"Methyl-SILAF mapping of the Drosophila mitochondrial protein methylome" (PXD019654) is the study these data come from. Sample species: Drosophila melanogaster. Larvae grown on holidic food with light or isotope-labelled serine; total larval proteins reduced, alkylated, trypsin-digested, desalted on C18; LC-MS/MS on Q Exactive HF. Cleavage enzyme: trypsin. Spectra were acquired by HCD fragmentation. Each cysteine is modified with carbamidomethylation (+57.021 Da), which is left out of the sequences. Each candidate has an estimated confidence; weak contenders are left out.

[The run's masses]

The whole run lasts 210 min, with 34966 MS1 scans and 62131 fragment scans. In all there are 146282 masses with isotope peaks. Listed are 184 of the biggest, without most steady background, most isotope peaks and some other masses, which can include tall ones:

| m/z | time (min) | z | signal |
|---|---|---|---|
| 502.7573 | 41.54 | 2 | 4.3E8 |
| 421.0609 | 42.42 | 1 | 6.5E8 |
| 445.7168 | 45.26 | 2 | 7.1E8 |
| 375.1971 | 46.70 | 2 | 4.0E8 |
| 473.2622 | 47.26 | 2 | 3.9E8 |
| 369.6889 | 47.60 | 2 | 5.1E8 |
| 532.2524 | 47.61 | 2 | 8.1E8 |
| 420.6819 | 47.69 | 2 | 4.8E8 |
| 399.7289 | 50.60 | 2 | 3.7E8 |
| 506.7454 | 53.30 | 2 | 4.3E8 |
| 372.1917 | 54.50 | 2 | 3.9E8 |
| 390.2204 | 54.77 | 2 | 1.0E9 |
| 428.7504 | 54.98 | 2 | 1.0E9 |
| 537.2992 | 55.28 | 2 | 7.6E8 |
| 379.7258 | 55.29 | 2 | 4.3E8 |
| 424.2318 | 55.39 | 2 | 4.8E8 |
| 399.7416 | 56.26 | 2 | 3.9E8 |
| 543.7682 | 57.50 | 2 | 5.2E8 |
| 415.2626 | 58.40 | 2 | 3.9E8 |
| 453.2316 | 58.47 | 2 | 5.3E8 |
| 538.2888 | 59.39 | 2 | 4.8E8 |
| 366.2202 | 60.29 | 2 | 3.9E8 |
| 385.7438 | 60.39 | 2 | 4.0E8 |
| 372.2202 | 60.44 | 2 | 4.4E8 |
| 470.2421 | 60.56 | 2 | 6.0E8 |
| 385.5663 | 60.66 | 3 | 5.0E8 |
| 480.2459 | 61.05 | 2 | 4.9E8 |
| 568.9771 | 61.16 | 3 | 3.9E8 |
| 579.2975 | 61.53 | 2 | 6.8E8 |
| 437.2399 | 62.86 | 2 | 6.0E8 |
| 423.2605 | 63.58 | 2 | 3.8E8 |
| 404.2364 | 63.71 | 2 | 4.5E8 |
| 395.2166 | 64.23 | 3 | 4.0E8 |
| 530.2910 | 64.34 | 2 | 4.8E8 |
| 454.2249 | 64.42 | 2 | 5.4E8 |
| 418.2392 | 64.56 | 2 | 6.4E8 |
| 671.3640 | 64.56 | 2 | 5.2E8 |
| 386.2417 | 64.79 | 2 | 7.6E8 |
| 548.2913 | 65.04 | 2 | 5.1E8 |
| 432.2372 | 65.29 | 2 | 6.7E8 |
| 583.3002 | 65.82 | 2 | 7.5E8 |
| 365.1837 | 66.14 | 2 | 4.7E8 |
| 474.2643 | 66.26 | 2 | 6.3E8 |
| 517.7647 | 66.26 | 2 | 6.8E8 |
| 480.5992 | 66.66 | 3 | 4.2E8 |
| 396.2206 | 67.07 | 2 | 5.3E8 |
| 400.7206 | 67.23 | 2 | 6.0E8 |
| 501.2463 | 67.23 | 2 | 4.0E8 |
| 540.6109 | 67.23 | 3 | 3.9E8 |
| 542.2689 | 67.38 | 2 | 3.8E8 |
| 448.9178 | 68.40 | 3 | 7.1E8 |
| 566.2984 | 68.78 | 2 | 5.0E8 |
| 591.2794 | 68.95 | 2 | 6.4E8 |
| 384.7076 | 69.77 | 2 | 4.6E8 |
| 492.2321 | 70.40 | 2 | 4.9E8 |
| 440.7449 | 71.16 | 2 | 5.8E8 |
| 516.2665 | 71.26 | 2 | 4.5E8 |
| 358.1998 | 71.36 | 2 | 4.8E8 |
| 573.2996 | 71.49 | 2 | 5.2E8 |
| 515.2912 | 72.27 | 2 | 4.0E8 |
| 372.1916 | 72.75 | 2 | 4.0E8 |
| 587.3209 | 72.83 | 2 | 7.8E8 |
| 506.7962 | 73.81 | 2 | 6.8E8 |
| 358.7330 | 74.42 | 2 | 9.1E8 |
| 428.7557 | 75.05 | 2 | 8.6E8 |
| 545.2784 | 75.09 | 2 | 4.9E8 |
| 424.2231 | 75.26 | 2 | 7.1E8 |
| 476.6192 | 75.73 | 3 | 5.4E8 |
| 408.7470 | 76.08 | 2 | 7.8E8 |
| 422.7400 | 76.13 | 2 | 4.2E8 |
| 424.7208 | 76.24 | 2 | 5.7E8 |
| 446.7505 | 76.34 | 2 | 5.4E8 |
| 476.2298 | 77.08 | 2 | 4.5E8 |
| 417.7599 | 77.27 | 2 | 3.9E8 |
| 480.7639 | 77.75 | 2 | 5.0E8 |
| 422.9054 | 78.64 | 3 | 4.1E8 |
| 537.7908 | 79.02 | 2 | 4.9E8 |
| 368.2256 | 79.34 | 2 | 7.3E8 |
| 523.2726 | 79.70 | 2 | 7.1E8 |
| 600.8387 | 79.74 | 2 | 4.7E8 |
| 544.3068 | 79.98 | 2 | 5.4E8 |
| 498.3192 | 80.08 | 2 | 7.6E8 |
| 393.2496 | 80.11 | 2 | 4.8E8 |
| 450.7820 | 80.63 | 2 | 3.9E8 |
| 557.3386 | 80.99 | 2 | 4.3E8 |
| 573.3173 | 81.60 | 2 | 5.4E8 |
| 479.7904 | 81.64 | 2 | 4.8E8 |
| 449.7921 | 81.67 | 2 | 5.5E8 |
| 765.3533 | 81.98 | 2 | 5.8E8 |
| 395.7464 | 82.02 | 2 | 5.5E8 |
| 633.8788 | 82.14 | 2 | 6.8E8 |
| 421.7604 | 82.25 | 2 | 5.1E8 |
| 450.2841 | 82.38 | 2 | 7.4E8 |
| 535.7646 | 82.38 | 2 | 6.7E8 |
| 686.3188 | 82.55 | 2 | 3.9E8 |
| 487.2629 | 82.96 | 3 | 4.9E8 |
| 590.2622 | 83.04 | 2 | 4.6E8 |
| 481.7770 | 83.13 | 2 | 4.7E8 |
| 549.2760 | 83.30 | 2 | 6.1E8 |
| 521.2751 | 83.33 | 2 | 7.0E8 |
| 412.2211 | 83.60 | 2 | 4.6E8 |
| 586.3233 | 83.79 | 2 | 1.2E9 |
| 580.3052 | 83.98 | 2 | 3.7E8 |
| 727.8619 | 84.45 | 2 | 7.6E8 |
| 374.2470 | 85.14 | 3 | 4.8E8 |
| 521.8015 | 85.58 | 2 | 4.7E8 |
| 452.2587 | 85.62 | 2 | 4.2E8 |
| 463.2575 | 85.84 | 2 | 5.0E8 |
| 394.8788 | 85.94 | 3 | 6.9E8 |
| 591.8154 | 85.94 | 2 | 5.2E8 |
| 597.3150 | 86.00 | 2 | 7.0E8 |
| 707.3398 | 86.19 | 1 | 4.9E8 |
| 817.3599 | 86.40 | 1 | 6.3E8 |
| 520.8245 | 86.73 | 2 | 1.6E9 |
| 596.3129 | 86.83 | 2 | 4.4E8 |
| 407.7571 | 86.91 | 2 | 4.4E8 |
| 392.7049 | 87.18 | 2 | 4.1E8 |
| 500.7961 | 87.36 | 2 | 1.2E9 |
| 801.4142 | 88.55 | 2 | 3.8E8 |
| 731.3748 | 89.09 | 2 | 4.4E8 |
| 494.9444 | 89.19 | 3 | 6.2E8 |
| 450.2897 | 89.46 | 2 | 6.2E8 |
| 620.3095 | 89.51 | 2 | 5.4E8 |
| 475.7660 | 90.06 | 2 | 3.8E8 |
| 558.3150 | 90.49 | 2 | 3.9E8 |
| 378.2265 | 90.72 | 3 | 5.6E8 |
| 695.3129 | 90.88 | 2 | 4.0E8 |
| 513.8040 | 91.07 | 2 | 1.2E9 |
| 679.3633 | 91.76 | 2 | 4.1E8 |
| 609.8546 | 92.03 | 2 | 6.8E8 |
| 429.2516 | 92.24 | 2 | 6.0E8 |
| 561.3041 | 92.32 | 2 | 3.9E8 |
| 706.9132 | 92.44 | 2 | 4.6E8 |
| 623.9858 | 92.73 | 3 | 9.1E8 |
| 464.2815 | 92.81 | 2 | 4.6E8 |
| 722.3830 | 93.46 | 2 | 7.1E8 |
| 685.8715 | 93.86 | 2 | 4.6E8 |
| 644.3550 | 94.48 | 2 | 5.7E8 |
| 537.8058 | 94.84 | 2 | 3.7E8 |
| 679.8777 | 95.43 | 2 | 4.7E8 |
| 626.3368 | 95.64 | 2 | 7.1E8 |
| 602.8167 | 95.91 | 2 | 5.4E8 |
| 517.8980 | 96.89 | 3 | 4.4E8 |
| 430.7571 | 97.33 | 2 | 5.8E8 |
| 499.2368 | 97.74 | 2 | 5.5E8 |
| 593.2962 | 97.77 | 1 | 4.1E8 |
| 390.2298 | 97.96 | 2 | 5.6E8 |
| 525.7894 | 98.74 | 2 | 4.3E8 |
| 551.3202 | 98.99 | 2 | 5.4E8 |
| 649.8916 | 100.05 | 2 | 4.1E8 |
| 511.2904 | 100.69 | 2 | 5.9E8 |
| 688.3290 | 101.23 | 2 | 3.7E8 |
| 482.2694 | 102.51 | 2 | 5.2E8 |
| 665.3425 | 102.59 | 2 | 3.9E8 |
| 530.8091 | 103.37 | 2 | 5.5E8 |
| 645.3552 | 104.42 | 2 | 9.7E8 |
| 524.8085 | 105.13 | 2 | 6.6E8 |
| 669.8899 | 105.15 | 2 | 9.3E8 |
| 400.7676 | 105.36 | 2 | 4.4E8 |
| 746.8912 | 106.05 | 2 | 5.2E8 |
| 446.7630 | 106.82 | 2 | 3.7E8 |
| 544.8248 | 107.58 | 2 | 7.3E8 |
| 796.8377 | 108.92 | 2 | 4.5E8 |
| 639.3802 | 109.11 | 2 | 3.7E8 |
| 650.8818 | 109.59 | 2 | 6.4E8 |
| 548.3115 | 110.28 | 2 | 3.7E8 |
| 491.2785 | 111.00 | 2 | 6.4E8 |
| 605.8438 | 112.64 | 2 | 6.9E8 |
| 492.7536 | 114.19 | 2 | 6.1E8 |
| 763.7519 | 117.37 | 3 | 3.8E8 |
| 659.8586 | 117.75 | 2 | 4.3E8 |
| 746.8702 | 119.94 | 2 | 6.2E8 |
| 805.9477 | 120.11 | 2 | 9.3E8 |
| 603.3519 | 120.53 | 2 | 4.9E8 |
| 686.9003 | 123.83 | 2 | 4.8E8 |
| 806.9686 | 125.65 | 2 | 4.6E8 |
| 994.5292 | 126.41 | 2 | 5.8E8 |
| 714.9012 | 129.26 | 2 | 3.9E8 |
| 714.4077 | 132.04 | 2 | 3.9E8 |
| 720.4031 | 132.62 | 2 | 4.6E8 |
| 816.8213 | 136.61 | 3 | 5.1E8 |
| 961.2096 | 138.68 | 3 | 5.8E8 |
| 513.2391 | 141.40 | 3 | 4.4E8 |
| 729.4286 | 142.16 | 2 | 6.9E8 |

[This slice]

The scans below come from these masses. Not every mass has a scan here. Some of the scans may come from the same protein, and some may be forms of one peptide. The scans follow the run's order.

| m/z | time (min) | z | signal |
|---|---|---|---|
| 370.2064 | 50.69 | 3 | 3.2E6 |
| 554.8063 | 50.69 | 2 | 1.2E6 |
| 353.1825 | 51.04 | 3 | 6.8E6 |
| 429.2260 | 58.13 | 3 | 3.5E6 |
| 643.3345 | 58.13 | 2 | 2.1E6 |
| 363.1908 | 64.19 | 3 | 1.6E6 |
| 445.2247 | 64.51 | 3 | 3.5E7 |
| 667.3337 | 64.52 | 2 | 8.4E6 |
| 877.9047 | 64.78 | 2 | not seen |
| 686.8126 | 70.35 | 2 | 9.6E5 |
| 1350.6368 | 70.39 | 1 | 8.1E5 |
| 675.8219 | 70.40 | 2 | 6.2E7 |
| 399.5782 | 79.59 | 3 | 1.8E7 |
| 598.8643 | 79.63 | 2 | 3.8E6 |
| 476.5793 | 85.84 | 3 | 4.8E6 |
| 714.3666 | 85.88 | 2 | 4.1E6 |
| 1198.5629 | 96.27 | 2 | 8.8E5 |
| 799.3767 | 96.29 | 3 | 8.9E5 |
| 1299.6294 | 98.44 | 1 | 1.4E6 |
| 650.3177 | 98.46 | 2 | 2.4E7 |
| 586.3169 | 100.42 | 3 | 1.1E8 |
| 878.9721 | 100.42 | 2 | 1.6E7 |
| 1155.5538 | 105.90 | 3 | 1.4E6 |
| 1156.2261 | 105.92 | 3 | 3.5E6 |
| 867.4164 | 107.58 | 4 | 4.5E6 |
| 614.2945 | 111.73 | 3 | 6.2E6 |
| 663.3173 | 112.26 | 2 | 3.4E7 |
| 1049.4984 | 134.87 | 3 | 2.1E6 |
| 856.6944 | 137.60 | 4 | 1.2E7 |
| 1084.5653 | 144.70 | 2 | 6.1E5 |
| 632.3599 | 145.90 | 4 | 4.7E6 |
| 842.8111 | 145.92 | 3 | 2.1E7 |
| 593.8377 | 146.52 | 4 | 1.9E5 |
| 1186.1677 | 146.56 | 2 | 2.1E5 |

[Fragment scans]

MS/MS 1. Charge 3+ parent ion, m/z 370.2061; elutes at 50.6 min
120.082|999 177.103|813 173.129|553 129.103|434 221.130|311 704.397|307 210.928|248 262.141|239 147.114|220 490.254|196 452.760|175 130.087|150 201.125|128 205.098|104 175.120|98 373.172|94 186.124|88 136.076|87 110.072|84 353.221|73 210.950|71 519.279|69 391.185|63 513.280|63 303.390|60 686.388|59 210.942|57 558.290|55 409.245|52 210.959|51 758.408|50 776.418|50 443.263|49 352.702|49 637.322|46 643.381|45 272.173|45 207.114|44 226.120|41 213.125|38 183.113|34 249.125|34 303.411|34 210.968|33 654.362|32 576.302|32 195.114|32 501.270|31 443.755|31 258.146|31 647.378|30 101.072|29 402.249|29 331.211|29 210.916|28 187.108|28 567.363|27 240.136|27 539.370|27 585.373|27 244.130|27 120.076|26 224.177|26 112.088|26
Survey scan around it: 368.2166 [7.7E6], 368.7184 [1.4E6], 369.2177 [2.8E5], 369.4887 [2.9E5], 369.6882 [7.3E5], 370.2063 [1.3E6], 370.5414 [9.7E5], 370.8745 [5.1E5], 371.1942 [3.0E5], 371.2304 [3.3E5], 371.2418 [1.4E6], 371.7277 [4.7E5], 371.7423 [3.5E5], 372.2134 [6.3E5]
Matched peaks: y1 147.11 | y2 262.14 | y3 391.19 | y4 519.28 | y5 647.38 | y6 704.40 | y6++ 352.70 | y7++ 409.25 | y8++ 452.76 | b2 205.10 | y1-H2O 129.10 | y1-NH3 130.09 | y2-H2O 244.13 | y3-H2O 373.17 | y4-H2O 501.27 | y6-H2O 686.39 | y8-H2O++ 443.76 | a2 177.10 | int. SL-CO 173.13 | int. SL-H2O 183.11 | int. GK 186.12 | int. SL 201.13 | int. KE-H2O 240.14 | int. KE 258.15 | int. GKKE 443.26 | imm. F 120.08
Leading candidate: GFSLGKKEDK
ID confidence: 0.99
Protein: Short-chain specific acyl-CoA dehydrogenase, mitochondrial (Arc42, Q9VDT1)

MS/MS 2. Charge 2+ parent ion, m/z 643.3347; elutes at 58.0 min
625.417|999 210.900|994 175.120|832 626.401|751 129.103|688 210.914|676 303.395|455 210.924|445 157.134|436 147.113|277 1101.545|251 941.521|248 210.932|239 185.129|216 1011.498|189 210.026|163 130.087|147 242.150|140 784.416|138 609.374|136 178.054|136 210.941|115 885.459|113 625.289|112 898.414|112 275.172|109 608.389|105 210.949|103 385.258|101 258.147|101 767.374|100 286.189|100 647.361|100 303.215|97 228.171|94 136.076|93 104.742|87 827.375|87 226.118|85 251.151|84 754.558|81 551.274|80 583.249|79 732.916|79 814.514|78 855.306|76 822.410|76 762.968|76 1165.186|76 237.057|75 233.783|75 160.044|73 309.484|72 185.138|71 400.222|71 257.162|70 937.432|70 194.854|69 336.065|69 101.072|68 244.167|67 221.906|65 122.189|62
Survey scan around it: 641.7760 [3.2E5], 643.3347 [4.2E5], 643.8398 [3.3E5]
Matched peaks: y1 147.11 | y2 275.17 | y5 647.36 | y6 784.42 | y7 885.46 | y9 1101.55 | y9++ 551.27 | b2 185.13 | b7 767.37 | b8 898.41 | b9 1011.50 | y1-H2O 129.10 | y1-NH3 130.09 | y2-H2O 257.16 | y2-NH3 258.15 | a2 157.13 | a3 244.17 | imm. Q 101.07
Leading candidate: ALSETHQMLQK
ID confidence: 0.99
Protein: Short-chain specific acyl-CoA dehydrogenase, mitochondrial (Arc42, Q9VDT1)

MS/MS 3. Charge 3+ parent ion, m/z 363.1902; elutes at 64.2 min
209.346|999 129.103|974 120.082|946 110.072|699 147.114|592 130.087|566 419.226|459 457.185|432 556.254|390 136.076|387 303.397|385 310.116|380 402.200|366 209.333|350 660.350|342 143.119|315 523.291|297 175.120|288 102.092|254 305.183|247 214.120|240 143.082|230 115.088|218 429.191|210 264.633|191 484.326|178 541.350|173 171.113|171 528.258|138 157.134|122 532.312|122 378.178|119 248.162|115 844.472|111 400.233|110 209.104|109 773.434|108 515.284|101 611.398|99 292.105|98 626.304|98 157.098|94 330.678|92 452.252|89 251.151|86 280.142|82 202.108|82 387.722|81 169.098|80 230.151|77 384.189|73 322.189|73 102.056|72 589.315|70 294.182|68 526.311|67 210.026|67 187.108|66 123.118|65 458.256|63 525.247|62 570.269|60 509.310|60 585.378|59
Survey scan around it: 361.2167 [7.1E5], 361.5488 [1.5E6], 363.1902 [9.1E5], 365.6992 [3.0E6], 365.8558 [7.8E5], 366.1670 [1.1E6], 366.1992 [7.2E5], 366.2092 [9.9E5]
Matched peaks: y1 147.11 | y2 248.16 | y3 305.18 | y4 419.23 | y5 532.31 | y8++ 458.26 | b3 310.12 | b4 457.19 | b5 556.25 | y1-H2O 129.10 | y1-NH3 130.09 | y2-H2O 230.15 | y4-NH3 402.20 | y5-NH3 515.28 | b3-H2O 292.11 | a4 429.19 | a5 528.26 | imm. H 110.07 | imm. F 120.08
Leading candidate: GDHFVLNGTK
ID confidence: 0.99
Protein: Short-chain specific acyl-CoA dehydrogenase, mitochondrial (Arc42, Q9VDT1)

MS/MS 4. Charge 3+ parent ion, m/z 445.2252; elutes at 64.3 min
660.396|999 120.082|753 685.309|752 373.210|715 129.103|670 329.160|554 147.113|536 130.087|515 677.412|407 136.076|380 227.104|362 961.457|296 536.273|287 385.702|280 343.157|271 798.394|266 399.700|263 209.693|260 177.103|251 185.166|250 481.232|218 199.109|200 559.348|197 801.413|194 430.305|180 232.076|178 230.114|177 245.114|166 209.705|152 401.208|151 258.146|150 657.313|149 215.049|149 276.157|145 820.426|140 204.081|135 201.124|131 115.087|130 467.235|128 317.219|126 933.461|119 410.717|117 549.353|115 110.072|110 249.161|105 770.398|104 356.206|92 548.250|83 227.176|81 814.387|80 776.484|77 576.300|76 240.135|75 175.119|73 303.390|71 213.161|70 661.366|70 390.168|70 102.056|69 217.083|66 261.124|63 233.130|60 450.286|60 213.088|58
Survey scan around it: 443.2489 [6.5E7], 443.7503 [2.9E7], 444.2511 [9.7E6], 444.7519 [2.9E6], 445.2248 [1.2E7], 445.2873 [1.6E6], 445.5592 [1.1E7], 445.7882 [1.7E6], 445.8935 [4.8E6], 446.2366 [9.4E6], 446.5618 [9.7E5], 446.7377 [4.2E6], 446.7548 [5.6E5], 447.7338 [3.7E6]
Matched peaks: y1 147.11 | y2 276.16 | y3 373.21 | y4 536.27 | b4 548.25 | b5 685.31 | b5++ 343.16 | b6 798.39 | b6++ 399.70 | b7 961.46 | b7++ 481.23 | y1-H2O 129.10 | y1-NH3 130.09 | y2-H2O 258.15 | a5 657.31 | a6 770.40 | a7 933.46 | int. PE-CO 199.11 | int. PE 227.10 | int. YP-CO 233.13 | int. YP 261.12 | int. YPE 390.17 | imm. E 102.06 | imm. H 110.07 | imm. F 120.08 | imm. Y 136.08
Leading candidate: FDREHLYPEK
ID confidence: 0.99
Protein: Short-chain specific acyl-CoA dehydrogenase, mitochondrial (Arc42, Q9VDT1)

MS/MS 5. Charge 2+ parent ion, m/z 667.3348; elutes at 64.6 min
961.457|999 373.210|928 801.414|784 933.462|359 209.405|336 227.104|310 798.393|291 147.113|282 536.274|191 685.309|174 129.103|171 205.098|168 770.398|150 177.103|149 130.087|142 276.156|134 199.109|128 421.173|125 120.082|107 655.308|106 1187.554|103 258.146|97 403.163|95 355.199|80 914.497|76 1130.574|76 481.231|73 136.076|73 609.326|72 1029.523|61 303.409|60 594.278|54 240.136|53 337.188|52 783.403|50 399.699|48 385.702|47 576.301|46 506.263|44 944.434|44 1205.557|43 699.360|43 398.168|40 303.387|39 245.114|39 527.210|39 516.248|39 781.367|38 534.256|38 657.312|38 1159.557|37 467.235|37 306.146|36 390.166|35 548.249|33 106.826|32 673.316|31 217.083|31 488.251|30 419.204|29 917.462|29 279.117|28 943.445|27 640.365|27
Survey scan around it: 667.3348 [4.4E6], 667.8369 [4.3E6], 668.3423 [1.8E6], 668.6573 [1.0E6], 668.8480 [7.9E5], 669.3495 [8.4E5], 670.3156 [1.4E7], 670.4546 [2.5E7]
Same neutral mass as scan 4, at another charge and at about the same time. The peaks in common include that scan's b6, b6++, b7, b7++, y1, y2, y3 and y4.
Matched peaks: y1 147.11 | y2 276.16 | y3 373.21 | y4 536.27 | b3 419.20 | b4 548.25 | b5 685.31 | b6 798.39 | b6++ 399.70 | b7 961.46 | b7++ 481.23 | b9 1187.55 | b9++ 594.28 | y1-H2O 129.10 | y1-NH3 130.09 | y2-H2O 258.15 | y3-H2O 355.20 | b6-NH3 781.37 | b7-H2O 943.45 | b7-NH3 944.43 | a5 657.31 | a6 770.40 | a7 933.46 | a9 1159.56 | int. PE-CO 199.11 | int. PE 227.10 | int. YPE 390.17 | imm. F 120.08 | imm. Y 136.08
Leading candidate: FDREHLYPEK
ID confidence: 0.99
Protein: Short-chain specific acyl-CoA dehydrogenase, mitochondrial (Arc42, Q9VDT1)

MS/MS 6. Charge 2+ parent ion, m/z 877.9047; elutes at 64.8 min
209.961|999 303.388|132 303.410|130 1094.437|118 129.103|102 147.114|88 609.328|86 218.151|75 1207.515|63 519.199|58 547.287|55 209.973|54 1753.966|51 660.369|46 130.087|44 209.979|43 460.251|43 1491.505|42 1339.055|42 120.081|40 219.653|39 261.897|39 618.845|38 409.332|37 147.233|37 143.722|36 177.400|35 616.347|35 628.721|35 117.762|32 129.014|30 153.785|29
Matched peaks: y1 147.11 | y2 218.15 | y5 460.25 | y6 547.29 | y7 660.37 | b4 519.20 | b9 1094.44 | b10 1207.52 | y1-H2O 129.10 | y1-NH3 130.09 | imm. F 120.08
Leading candidate: SCRDFANNELSGNAAK with an M+1 precursor
ID confidence: 0.90
Protein: Short-chain specific acyl-CoA dehydrogenase, mitochondrial (Arc42, Q9VDT1)

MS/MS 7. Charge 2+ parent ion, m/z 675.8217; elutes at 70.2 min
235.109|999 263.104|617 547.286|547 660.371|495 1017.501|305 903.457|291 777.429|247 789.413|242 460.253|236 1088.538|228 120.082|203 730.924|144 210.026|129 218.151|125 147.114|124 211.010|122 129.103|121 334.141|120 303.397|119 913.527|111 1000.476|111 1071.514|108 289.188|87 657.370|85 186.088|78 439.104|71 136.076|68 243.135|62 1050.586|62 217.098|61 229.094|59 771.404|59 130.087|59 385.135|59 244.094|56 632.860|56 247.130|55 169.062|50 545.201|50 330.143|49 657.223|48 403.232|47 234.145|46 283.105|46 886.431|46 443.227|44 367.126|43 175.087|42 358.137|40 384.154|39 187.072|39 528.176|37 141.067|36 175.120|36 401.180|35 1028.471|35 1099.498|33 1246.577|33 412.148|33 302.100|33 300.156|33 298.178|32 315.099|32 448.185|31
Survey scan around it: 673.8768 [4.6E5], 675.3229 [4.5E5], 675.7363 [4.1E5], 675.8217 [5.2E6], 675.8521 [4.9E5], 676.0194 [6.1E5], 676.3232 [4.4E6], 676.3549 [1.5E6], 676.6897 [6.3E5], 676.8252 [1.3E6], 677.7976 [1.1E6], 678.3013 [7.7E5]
Matched peaks: y1 147.11 | y2 218.15 | y3 289.19 | y4 403.23 | y5 460.25 | y6 547.29 | y7 660.37 | y8 789.41 | y9 903.46 | y10 1017.50 | y11 1088.54 | b2 263.10 | b3 334.14 | b4 448.19 | y1-H2O 129.10 | y1-NH3 130.09 | y5-NH3 443.23 | y8-H2O 771.40 | y9-NH3 886.43 | y10-NH3 1000.48 | y11-NH3 1071.51 | b5-NH3 545.20 | a2 235.11 | int. AN 186.09 | int. NN 229.09 | int. EL 243.14 | int. NE 244.09 | int. SGNA 330.14 | int. NNE 358.14 | imm. F 120.08
Leading candidate: DFANNELSGNAAK
ID confidence: 0.99
Protein: Short-chain specific acyl-CoA dehydrogenase, mitochondrial (Arc42, Q9VDT1)

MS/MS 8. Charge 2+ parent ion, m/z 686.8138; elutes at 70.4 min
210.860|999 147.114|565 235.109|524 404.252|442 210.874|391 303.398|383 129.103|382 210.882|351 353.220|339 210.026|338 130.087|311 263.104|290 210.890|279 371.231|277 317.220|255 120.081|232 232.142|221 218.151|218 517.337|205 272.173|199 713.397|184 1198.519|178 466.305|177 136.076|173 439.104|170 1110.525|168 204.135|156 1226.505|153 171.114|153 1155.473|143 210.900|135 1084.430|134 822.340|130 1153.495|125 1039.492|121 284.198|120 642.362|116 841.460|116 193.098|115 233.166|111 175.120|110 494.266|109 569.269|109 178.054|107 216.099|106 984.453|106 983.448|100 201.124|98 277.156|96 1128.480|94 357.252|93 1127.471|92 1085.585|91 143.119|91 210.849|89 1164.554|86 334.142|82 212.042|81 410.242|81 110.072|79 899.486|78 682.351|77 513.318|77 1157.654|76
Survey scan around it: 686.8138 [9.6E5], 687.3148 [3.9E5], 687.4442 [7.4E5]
Matched peaks: none made
Leading candidate: no reliable match

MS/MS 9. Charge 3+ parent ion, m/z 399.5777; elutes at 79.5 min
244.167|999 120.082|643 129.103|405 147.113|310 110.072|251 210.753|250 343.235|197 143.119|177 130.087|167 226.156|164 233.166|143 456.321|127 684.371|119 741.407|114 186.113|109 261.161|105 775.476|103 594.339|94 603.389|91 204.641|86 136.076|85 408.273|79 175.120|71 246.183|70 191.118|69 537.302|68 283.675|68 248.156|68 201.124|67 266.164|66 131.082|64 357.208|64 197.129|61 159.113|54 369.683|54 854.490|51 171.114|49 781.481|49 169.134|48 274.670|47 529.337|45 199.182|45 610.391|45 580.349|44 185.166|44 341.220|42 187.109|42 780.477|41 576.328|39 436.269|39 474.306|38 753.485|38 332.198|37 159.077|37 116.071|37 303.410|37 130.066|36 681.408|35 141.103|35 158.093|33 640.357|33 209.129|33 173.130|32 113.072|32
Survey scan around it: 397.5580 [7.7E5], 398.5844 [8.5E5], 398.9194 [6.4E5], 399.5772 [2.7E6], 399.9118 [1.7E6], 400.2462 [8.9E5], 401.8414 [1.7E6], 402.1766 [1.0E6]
Matched peaks: y1 147.11 | y2 244.17 | y3 343.24 | y4 456.32 | y5 603.39 | b2 266.16 | b4 436.27 | b6 594.34 | b7 741.41 | b8 854.49 | y1-H2O 129.10 | y1-NH3 130.09 | y2-H2O 226.16 | b6-H2O 576.33 | a4 408.27 | int. SA-CO 131.08 | int. GI-CO 143.12 | int. SA 159.08 | int. VP-CO 169.13 | int. GI 171.11 | int. IS-CO 173.13 | int. VP 197.13 | int. IS 201.12 | int. FI-CO 233.17 | int. FI 261.16 | int. AFI 332.20 | imm. H 110.07 | imm. F 120.08
Leading candidate: HKGISAFIVPK
ID confidence: 0.99
Protein: Short-chain specific acyl-CoA dehydrogenase, mitochondrial (Arc42, Q9VDT1)

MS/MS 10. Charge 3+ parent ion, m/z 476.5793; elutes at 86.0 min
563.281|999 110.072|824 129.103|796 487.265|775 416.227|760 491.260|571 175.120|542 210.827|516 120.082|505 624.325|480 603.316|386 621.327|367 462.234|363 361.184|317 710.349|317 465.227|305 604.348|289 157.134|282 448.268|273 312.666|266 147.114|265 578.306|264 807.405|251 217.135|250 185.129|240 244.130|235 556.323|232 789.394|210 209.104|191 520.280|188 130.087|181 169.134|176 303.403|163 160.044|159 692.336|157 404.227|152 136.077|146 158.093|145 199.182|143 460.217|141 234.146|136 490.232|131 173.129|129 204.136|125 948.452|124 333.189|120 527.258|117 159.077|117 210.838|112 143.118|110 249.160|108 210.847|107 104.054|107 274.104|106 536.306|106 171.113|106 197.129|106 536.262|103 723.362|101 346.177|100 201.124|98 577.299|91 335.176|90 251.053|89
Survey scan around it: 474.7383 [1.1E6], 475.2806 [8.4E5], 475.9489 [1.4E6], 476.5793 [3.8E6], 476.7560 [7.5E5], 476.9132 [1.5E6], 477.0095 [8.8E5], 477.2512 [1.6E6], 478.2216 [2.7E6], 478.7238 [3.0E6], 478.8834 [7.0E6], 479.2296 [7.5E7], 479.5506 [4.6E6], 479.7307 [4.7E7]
Matched peaks: y1 175.12 | y3 361.18 | y4 462.23 | y5 563.28 | y6 710.35 | y7 807.41 | b2 244.13 | b4 520.28 | b5 621.33 | y1-NH3 158.09 | y6-H2O 692.34 | y7-H2O 789.39 | b5-H2O 603.32 | int. TPF 346.18 | imm. F 120.08 | imm. Y 136.08
Leading candidate: KDYITPFTTGER
ID confidence: 0.99
Protein: Short-chain specific acyl-CoA dehydrogenase, mitochondrial (Arc42, Q9VDT1)
Further peaks fit a co-eluting peptide: VNAGHVPGTDVGPVISAASR (4+), giving y3 333.19 | y4 404.23 | y5 491.26 | b6 578.31 | y6 604.35 | b10 948.45

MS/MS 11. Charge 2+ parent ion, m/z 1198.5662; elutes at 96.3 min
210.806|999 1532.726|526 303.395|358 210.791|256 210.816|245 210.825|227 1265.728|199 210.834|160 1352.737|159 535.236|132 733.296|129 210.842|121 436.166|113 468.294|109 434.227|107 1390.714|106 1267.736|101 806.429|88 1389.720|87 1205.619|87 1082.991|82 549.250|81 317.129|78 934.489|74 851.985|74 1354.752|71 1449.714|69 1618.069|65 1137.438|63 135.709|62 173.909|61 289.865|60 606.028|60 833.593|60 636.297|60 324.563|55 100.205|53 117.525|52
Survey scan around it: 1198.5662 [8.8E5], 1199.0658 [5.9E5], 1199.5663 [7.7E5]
Matched peaks: y4 434.23 | y8 806.43 | y10 934.49 | y17 1532.73 | b3 317.13 | b5 535.24
Leading candidate: VGCFALSEPGNGSDAGAASTIATDK
ID confidence: 0.90
Protein: Short-chain specific acyl-CoA dehydrogenase, mitochondrial (Arc42, Q9VDT1)

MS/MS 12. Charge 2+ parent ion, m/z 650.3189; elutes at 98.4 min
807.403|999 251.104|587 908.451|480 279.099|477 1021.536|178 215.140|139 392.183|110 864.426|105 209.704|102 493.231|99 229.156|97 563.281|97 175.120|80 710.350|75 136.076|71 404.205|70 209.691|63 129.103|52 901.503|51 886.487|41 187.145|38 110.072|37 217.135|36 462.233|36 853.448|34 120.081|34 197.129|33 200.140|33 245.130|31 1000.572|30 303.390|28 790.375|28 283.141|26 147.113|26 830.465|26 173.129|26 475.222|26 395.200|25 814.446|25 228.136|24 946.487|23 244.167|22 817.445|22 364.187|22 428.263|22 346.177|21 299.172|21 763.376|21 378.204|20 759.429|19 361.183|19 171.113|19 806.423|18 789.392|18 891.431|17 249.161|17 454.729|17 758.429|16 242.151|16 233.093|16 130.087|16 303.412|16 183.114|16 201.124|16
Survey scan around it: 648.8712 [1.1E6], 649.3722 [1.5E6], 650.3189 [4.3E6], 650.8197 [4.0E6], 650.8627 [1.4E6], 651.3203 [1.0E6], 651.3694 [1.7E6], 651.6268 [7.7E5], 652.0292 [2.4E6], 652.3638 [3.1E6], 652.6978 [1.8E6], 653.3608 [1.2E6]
Against scan 10, the neutral mass is about 128.09 Da lighter. Shared peaks include scan 10's y1, y3, y4, y5, y6 and y7. Moved by the same mass: that scan's b4 to 392.18 (b3 here), b5 to 493.23 (b4 here).
Matched peaks: y1 175.12 | y3 361.18 | y4 462.23 | y5 563.28 | y6 710.35 | y7 807.40 | y7++ 404.21 | y8 908.45 | y8++ 454.73 | y9 1021.54 | b2 279.10 | b3 392.18 | b4 493.23 | y7-H2O 789.39 | y7-NH3 790.38 | y7-H2O++ 395.20 | y8-NH3 891.43 | b4-H2O 475.22 | a2 251.10 | a3 364.19 | int. IT-CO 187.15 | int. IT-H2O 197.13 | int. IT 215.14 | int. PF-CO 217.14 | int. PF 245.13 | int. TPF 346.18 | int. YIT 378.20 | imm. F 120.08 | imm. Y 136.08
Leading candidate: DYITPFTTGER
ID confidence: 0.99
Protein: Short-chain specific acyl-CoA dehydrogenase, mitochondrial (Arc42, Q9VDT1)

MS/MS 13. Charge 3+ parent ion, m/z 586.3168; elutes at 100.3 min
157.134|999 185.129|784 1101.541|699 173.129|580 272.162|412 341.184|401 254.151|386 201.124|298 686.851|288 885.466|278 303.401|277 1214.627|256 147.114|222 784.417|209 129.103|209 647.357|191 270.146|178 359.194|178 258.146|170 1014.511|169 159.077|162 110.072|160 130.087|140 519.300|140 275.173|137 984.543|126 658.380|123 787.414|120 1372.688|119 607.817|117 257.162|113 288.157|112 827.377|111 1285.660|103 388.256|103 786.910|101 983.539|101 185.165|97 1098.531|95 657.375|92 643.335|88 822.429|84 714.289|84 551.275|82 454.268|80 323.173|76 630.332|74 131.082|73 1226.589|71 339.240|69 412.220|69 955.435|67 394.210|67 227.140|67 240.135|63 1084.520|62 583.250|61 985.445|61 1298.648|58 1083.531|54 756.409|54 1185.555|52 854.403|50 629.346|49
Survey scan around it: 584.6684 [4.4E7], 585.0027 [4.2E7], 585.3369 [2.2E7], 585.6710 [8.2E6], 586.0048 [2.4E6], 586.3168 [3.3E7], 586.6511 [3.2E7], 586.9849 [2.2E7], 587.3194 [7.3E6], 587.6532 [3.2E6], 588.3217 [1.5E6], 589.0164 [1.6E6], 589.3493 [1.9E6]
Relative to scan 2, the neutral mass is about 471.27 Da heavier. The peaks in common include that scan's y1, y2, y5, y6, y7, y9 and y9++.
Matched peaks: y1 147.11 | y2 275.17 | y3 388.26 | y4 519.30 | y5 647.36 | y6 784.42 | y7 885.47 | y8 1014.51 | y9 1101.54 | y9++ 551.28 | y10 1214.63 | y10++ 607.82 | y11 1285.66 | y11++ 643.34 | y12 1372.69 | y12++ 686.85 | y14++ 786.91 | y15++ 822.43 | b2 185.13 | b3 272.16 | y1-H2O 129.10 | y1-NH3 130.09 | y2-H2O 257.16 | y2-NH3 258.15 | y5-NH3 630.33 | y9-H2O 1083.53 | y9-NH3 1084.52 | b3-H2O 254.15 | b5-H2O 454.27 | a2 157.13 | int. AS-CO 131.08 | int. AS 159.08 | int. SL-CO 173.13 | int. SL 201.12 | int. SLS-H2O 270.15 | int. SLS 288.16 | int. ASLS 359.19 | imm. H 110.07 | y14++ isotope 787.41
Leading candidate: IASLSALSETHQMLQK
ID confidence: 0.99
Protein: Short-chain specific acyl-CoA dehydrogenase, mitochondrial (Arc42, Q9VDT1)

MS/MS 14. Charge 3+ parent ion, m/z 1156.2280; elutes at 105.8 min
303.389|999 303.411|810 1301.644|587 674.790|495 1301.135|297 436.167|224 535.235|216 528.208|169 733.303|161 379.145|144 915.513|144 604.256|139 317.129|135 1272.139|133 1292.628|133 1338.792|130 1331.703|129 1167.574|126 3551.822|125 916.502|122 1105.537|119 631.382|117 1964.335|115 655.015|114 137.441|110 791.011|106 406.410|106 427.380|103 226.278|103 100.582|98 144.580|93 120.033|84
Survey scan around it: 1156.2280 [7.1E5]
Matched peaks: y6 631.38 | y8 915.51 | y27++ 1301.14 | b3 317.13 | b5 535.24 | y3-NH3++ 144.58 | y27-NH3++ 1292.63 | y27++ isotope 1301.64
Leading candidate: VGCFALSEPGNGSDAGAASTIATDKGDHFVLNGTK with an M+2 precursor
ID confidence: 0.55
Protein: Short-chain specific acyl-CoA dehydrogenase, mitochondrial (Arc42, Q9VDT1), if the peptide is right

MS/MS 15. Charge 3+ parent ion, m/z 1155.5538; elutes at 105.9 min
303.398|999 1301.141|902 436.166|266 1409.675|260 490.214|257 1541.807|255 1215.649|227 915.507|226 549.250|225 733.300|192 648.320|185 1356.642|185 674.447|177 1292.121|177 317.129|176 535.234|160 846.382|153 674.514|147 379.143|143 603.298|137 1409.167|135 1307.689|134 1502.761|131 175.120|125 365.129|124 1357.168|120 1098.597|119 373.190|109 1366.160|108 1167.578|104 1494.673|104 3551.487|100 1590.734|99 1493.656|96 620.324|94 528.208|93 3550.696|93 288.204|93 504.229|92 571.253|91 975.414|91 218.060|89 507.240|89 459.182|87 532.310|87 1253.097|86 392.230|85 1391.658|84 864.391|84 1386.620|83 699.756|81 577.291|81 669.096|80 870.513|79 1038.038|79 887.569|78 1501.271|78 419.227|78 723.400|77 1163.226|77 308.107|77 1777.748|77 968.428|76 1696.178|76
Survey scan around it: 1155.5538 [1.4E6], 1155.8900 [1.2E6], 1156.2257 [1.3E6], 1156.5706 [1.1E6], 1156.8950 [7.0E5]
Against scan 11, the neutral mass is about 1068.52 Da heavier. The peaks in common include scan 11's b3 and b5. Shifted by that mass: scan 11's y4 to 1502.76 (y14 here).
Matched peaks: y4 419.23 | y5 532.31 | y8 915.51 | y11 1215.65 | y14 1502.76 | y27++ 1301.14 | y29++ 1409.17 | b3 317.13 | b5 535.23 | b6 648.32 | b8 864.39 | y27-H2O++ 1292.12 | y28-H2O++ 1356.64 | b8-H2O 846.38 | a5 507.24 | a6 620.32 | int. GCF 365.13 | int. CFA 379.14 | int. GCFA 436.17 | int. PGNGSD 528.21 | y29++ isotope 1409.68
Leading candidate: VGCFALSEPGNGSDAGAASTIATDKGDHFVLNGTK
ID confidence: 0.90
Protein: Short-chain specific acyl-CoA dehydrogenase, mitochondrial (Arc42, Q9VDT1)

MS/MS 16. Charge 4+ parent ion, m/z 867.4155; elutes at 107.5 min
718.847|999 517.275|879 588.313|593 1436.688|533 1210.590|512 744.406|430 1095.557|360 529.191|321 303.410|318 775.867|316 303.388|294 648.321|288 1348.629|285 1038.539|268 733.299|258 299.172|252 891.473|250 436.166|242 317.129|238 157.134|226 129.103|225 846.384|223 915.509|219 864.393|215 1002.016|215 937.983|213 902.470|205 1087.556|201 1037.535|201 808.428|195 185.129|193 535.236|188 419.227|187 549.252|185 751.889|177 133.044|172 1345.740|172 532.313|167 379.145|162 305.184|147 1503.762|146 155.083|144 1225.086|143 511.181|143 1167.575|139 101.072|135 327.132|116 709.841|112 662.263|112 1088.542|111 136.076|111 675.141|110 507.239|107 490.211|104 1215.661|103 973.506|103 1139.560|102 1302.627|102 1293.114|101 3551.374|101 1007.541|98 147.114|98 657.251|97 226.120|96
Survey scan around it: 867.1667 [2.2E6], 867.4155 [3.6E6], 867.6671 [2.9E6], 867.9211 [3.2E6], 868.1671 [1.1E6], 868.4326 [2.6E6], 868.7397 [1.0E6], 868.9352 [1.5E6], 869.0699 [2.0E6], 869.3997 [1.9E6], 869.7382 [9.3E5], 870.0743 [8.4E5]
Matched peaks: y1 147.11 | y3 305.18 | y4 419.23 | y5 532.31 | y8 915.51 | y10 1087.56 | y11 1215.66 | y14++ 751.89 | y15++ 808.43 | y17++ 902.47 | y18++ 937.98 | y19++ 973.51 | y20++ 1002.02 | y21++ 1037.54 | b3 317.13 | b5 535.24 | b6 648.32 | b8 864.39 | y27-NH3++ 1293.11 | b8-H2O 846.38 | a2 129.10 | a5 507.24 | int. PGN(+0.98)G 327.13 | int. CFA 379.15 | int. GCFA 436.17 | int. PGN(+0.98)GSD 529.19 | imm. C(cam) 133.04
Leading candidate: VGCFALSEPGN(+0.98)GSDAGAASTIATDKGDHFVLNGTK with an M+1 precursor
ID confidence: 0.85
Protein: Short-chain specific acyl-CoA dehydrogenase, mitochondrial (Arc42, Q9VDT1)

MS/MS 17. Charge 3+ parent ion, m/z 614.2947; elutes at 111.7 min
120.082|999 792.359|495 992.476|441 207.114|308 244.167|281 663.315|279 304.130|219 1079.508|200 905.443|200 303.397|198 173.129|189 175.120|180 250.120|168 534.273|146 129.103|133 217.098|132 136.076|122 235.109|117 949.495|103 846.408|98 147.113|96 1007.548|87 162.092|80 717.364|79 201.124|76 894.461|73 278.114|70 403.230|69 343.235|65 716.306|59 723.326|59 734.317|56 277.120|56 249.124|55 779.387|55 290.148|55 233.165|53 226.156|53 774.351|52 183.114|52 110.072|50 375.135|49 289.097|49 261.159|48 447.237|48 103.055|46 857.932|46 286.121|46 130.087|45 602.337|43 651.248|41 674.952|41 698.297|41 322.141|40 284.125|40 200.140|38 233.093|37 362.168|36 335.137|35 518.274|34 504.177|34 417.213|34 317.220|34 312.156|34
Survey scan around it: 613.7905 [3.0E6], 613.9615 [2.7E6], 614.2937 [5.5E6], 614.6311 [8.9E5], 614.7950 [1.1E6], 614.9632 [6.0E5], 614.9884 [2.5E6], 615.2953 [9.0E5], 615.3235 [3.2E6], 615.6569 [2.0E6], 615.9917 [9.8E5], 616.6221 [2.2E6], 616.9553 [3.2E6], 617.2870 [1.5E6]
Matched peaks: y1 147.11 | y2 244.17 | y3 343.24 | y5 602.34 | y6 717.36 | y7 846.41 | b7 734.32 | y1-H2O 129.10 | y1-NH3 130.09 | y2-H2O 226.16 | b7-H2O 716.31 | int. DCV 375.14 | int. EDCV 504.18 | imm. F 120.08
Leading candidate: GSSTCQLIFEDCVVPK with an M+1 precursor
ID confidence: 0.90
Protein: Short-chain specific acyl-CoA dehydrogenase, mitochondrial (Arc42, Q9VDT1)

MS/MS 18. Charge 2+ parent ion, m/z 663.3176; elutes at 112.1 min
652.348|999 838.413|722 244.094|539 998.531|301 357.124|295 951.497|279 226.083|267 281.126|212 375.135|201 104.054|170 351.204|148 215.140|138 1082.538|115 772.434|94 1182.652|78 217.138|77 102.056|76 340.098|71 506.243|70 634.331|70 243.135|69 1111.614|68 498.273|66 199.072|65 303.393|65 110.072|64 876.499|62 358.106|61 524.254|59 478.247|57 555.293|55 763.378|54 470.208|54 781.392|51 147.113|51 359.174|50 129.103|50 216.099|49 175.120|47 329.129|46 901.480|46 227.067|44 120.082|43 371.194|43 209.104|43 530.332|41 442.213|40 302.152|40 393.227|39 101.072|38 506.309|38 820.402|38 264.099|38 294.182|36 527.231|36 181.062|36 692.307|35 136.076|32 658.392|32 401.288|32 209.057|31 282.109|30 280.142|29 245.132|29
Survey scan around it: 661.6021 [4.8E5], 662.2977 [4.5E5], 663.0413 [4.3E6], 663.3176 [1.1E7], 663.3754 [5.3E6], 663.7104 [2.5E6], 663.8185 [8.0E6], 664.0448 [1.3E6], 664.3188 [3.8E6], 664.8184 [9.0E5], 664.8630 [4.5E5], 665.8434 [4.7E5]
Matched peaks: y1 147.11 | y2 294.18 | y3 351.20 | y4 498.27 | y5 555.29 | y6 652.35 | y7 781.39 | y8 838.41 | y9 951.50 | y10 1082.54 | b2 244.09 | b3 375.14 | y1-H2O 129.10 | y7-H2O 763.38 | y8-H2O 820.40 | b2-H2O 226.08 | b2-NH3 227.07 | b3-H2O 357.12 | b3-NH3 358.11 | b4-H2O 470.21 | b5-H2O 527.23 | a1 102.06 | a2 216.10 | int. ML-CO 217.14 | int. ML 245.13 | int. PGF 302.15 | int. NML 359.17 | int. PGFGF 506.24 | imm. M 104.05 | imm. F 120.08
Leading candidate: ENMLGEPGFGFK
ID confidence: 0.99
Protein: Short-chain specific acyl-CoA dehydrogenase, mitochondrial (Arc42, Q9VDT1)

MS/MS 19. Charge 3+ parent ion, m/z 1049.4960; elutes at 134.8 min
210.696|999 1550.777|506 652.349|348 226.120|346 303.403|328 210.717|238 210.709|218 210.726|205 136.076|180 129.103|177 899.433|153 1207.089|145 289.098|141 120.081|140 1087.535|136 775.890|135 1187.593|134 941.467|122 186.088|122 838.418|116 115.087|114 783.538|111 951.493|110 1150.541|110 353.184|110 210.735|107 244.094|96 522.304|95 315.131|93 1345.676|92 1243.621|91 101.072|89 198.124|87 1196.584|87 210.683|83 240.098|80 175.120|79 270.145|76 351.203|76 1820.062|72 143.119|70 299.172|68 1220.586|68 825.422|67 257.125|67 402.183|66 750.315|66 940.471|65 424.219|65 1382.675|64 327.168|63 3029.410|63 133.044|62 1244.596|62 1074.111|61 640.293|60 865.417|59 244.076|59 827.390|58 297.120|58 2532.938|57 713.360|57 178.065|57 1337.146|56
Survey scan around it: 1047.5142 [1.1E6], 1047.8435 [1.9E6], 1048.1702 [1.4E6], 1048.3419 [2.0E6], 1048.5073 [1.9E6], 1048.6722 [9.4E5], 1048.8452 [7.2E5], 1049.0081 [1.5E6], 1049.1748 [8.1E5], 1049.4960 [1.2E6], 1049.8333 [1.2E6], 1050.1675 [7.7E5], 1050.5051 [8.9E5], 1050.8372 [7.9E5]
Compared with scan 18, the neutral mass is about 1820.85 Da heavier. Shared peaks include scan 18's y3, y6, y8 and y9.
Matched peaks: y3 351.20 | y6 652.35 | y8 838.42 | y9 951.49 | y11 1196.58 | y14 1550.78 | y14++ 775.89 | y15++ 825.42 | y20++ 1150.54 | y21++ 1207.09 | y1-H2O 129.10 | b4-H2O 315.13 | int. CQL 402.18 | imm. Q 101.07 | imm. F 120.08 | imm. C(cam) 133.04
Leading candidate: GSSTCQLIFEDCVVPKENMLGEPGFGFK
ID confidence: 0.90
Protein: Short-chain specific acyl-CoA dehydrogenase, mitochondrial (Arc42, Q9VDT1)

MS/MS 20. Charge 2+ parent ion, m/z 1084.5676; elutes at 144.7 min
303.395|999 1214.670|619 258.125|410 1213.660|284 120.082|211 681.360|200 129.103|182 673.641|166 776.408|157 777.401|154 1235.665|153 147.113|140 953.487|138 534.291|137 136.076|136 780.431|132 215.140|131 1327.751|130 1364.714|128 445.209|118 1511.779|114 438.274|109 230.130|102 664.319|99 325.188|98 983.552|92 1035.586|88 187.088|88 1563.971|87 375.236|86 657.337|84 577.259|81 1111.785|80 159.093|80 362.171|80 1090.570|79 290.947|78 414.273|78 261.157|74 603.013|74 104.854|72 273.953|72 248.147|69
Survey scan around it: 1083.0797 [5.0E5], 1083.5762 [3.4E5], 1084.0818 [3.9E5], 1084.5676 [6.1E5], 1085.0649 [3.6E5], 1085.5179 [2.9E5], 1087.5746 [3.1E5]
Matched peaks: y1 147.11 | y2 261.16 | y5 534.29 | y6 681.36 | y7 780.43 | y10 1035.59 | y12 1235.67 | y13 1364.71 | y14 1511.78 | b2 258.13 | b6 657.34 | y1-H2O 129.10 | a2 230.13 | imm. F 120.08 | imm. W 159.09
Leading candidate: AWITNAFEAEAAIVFATTNK
ID confidence: 0.90
Protein: Short-chain specific acyl-CoA dehydrogenase, mitochondrial (Arc42, Q9VDT1)

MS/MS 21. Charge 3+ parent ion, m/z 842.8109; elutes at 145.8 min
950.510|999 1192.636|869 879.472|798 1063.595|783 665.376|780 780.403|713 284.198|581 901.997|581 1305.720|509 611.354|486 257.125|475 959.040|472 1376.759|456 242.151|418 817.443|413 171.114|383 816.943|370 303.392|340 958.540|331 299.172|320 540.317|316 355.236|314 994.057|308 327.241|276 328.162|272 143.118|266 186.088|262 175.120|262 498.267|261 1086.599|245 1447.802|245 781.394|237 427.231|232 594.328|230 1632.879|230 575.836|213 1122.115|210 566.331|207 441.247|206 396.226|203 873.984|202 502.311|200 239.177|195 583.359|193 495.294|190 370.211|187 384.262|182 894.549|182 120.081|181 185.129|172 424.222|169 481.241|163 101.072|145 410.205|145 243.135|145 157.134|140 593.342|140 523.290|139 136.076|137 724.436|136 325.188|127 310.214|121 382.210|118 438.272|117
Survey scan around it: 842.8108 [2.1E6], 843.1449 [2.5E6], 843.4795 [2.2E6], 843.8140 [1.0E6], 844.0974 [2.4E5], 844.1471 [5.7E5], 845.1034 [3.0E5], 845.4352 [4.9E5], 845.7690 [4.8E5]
Matched peaks: y1 175.12 | y4 502.31 | y5 665.38 | y6 780.40 | y7 879.47 | y8 950.51 | y9 1063.60 | y10 1192.64 | y11 1305.72 | y12 1376.76 | y13 1447.80 | y15 1632.88 | y15++ 816.94 | y17++ 902.00 | y18++ 958.54 | y19++ 994.06 | y21++ 1086.60 | y22++ 1122.12 | b2 171.11 | b3 284.20 | b4 355.24 | b6 540.32 | b7 611.35 | b8 724.44 | b10 894.55 | b6-NH3 523.29 | b7-H2O 593.34 | b7-NH3 594.33 | a2 143.12 | a4 327.24 | a7 583.36 | int. IA-CO 157.13 | int. IA 185.13 | int. GQ 186.09 | int. GIA 242.15 | int. LE 243.14 | int. AGQ 257.13 | int. IGQ 299.17 | int. AGQA 328.16 | int. IAGQ 370.21 | imm. Q 101.07 | imm. Y 136.08 | y15++ isotope 817.44 | y18++ isotope 959.04
Leading candidate: IGIAGQALGIGQAALELAVDYAQKR
ID confidence: 0.99
Protein: Short-chain specific acyl-CoA dehydrogenase, mitochondrial (Arc42, Q9VDT1)

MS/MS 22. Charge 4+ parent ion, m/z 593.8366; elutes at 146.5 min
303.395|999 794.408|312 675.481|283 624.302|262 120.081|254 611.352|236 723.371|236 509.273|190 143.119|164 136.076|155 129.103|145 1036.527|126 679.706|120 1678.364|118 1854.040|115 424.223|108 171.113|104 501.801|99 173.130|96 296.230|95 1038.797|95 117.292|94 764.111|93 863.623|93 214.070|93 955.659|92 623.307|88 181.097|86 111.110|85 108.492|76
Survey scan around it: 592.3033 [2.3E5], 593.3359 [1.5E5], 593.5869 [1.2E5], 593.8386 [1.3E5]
Matched peaks: y4 509.27 | y5 624.30 | y6 723.37 | y7 794.41 | y9 1036.53 | b2 171.11 | b7 611.35 | y1-H2O 129.10 | a2 143.12 | imm. Y 136.08
Leading candidate: IGIAGQALGIGQAALELAVDYAQK with an M+2 precursor
ID confidence: 0.90
Protein: Short-chain specific acyl-CoA dehydrogenase, mitochondrial (Arc42, Q9VDT1)

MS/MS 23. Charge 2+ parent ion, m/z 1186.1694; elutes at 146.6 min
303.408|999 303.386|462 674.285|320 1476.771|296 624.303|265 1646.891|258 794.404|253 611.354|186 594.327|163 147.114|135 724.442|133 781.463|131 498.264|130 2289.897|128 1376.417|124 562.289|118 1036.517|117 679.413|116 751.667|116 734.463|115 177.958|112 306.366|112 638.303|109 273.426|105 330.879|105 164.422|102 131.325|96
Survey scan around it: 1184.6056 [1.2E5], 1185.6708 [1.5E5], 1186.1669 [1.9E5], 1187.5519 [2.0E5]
Matched peaks: y1 147.11 | y5 624.30 | y7 794.40 | y9 1036.52 | y14 1476.77 | y16 1646.89 | b7 611.35 | b8 724.44 | b9 781.46 | b7-NH3 594.33
Leading candidate: IGIAGQALGIGQAALELAVDYAQK with an M+1 precursor
ID confidence: 0.90
Protein: Short-chain specific acyl-CoA dehydrogenase, mitochondrial (Arc42, Q9VDT1)

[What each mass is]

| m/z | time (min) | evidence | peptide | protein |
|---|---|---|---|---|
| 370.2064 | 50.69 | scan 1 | GFSLGKKEDK | Arc42 |
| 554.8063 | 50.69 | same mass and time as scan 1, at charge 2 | GFSLGKKEDK | Arc42 |
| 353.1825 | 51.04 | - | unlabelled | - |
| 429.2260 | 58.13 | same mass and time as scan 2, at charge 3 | ALSETHQMLQK | Arc42 |
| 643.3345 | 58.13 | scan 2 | ALSETHQMLQK | Arc42 |
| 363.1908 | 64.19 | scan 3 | GDHFVLNGTK | Arc42 |
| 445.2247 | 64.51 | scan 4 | FDREHLYPEK | Arc42 |
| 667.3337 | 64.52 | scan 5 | FDREHLYPEK | Arc42 |
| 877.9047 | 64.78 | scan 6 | SCRDFANNELSGNAAK with an M+1 precursor | Arc42 |
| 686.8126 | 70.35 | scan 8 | unlabelled | - |
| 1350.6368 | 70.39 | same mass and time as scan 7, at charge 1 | DFANNELSGNAAK | Arc42 |
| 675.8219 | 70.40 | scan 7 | DFANNELSGNAAK | Arc42 |
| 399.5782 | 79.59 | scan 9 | HKGISAFIVPK | Arc42 |
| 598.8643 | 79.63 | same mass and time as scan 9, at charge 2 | HKGISAFIVPK | Arc42 |
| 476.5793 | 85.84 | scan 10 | KDYITPFTTGER | Arc42 |
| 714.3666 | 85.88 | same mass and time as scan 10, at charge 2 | KDYITPFTTGER | Arc42 |
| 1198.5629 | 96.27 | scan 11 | VGCFALSEPGNGSDAGAASTIATDK | Arc42 |
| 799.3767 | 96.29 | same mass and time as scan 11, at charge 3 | VGCFALSEPGNGSDAGAASTIATDK | Arc42 |
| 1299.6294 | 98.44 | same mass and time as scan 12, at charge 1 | DYITPFTTGER | Arc42 |
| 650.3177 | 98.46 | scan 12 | DYITPFTTGER | Arc42 |
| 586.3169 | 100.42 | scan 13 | IASLSALSETHQMLQK | Arc42 |
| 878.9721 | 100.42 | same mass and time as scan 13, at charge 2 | IASLSALSETHQMLQK | Arc42 |
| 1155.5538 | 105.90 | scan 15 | VGCFALSEPGNGSDAGAASTIATDKGDHFVLNGTK | Arc42 |
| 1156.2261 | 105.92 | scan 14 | VGCFALSEPGNGSDAGAASTIATDKGDHFVLNGTK with an M+2 precursor (uncertain) | Arc42, if the peptide is right |
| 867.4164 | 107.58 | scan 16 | VGCFALSEPGN(+0.98)GSDAGAASTIATDKGDHFVLNGTK with an M+1 precursor | Arc42 |
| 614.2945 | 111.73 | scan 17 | GSSTCQLIFEDCVVPK with an M+1 precursor | Arc42 |
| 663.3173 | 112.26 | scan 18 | ENMLGEPGFGFK | Arc42 |
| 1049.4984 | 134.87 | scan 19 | GSSTCQLIFEDCVVPKENMLGEPGFGFK | Arc42 |
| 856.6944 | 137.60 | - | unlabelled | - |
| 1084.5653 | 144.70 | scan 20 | AWITNAFEAEAAIVFATTNK | Arc42 |
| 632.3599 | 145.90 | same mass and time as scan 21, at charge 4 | IGIAGQALGIGQAALELAVDYAQKR | Arc42 |
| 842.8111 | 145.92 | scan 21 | IGIAGQALGIGQAALELAVDYAQKR | Arc42 |
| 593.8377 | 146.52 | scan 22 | IGIAGQALGIGQAALELAVDYAQK with an M+2 precursor | Arc42 |
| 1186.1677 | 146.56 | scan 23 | IGIAGQALGIGQAALELAVDYAQK with an M+1 precursor | Arc42 |

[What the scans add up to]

- Scans 1, 2, 3, 4, 5, 6, 7, 9, 10, 11, 12, 13, 15, 16, 17, 18, 19, 20, 21, 22 and 23: 18 peptides of Short-chain specific acyl-CoA dehydrogenase, mitochondrial (Arc42, Q9VDT1). These scans cover residues 21-62, 130-196, 200-210, 214-223, 228-255 and 266-290 of its 405 residues. Scan 14 may belong here too.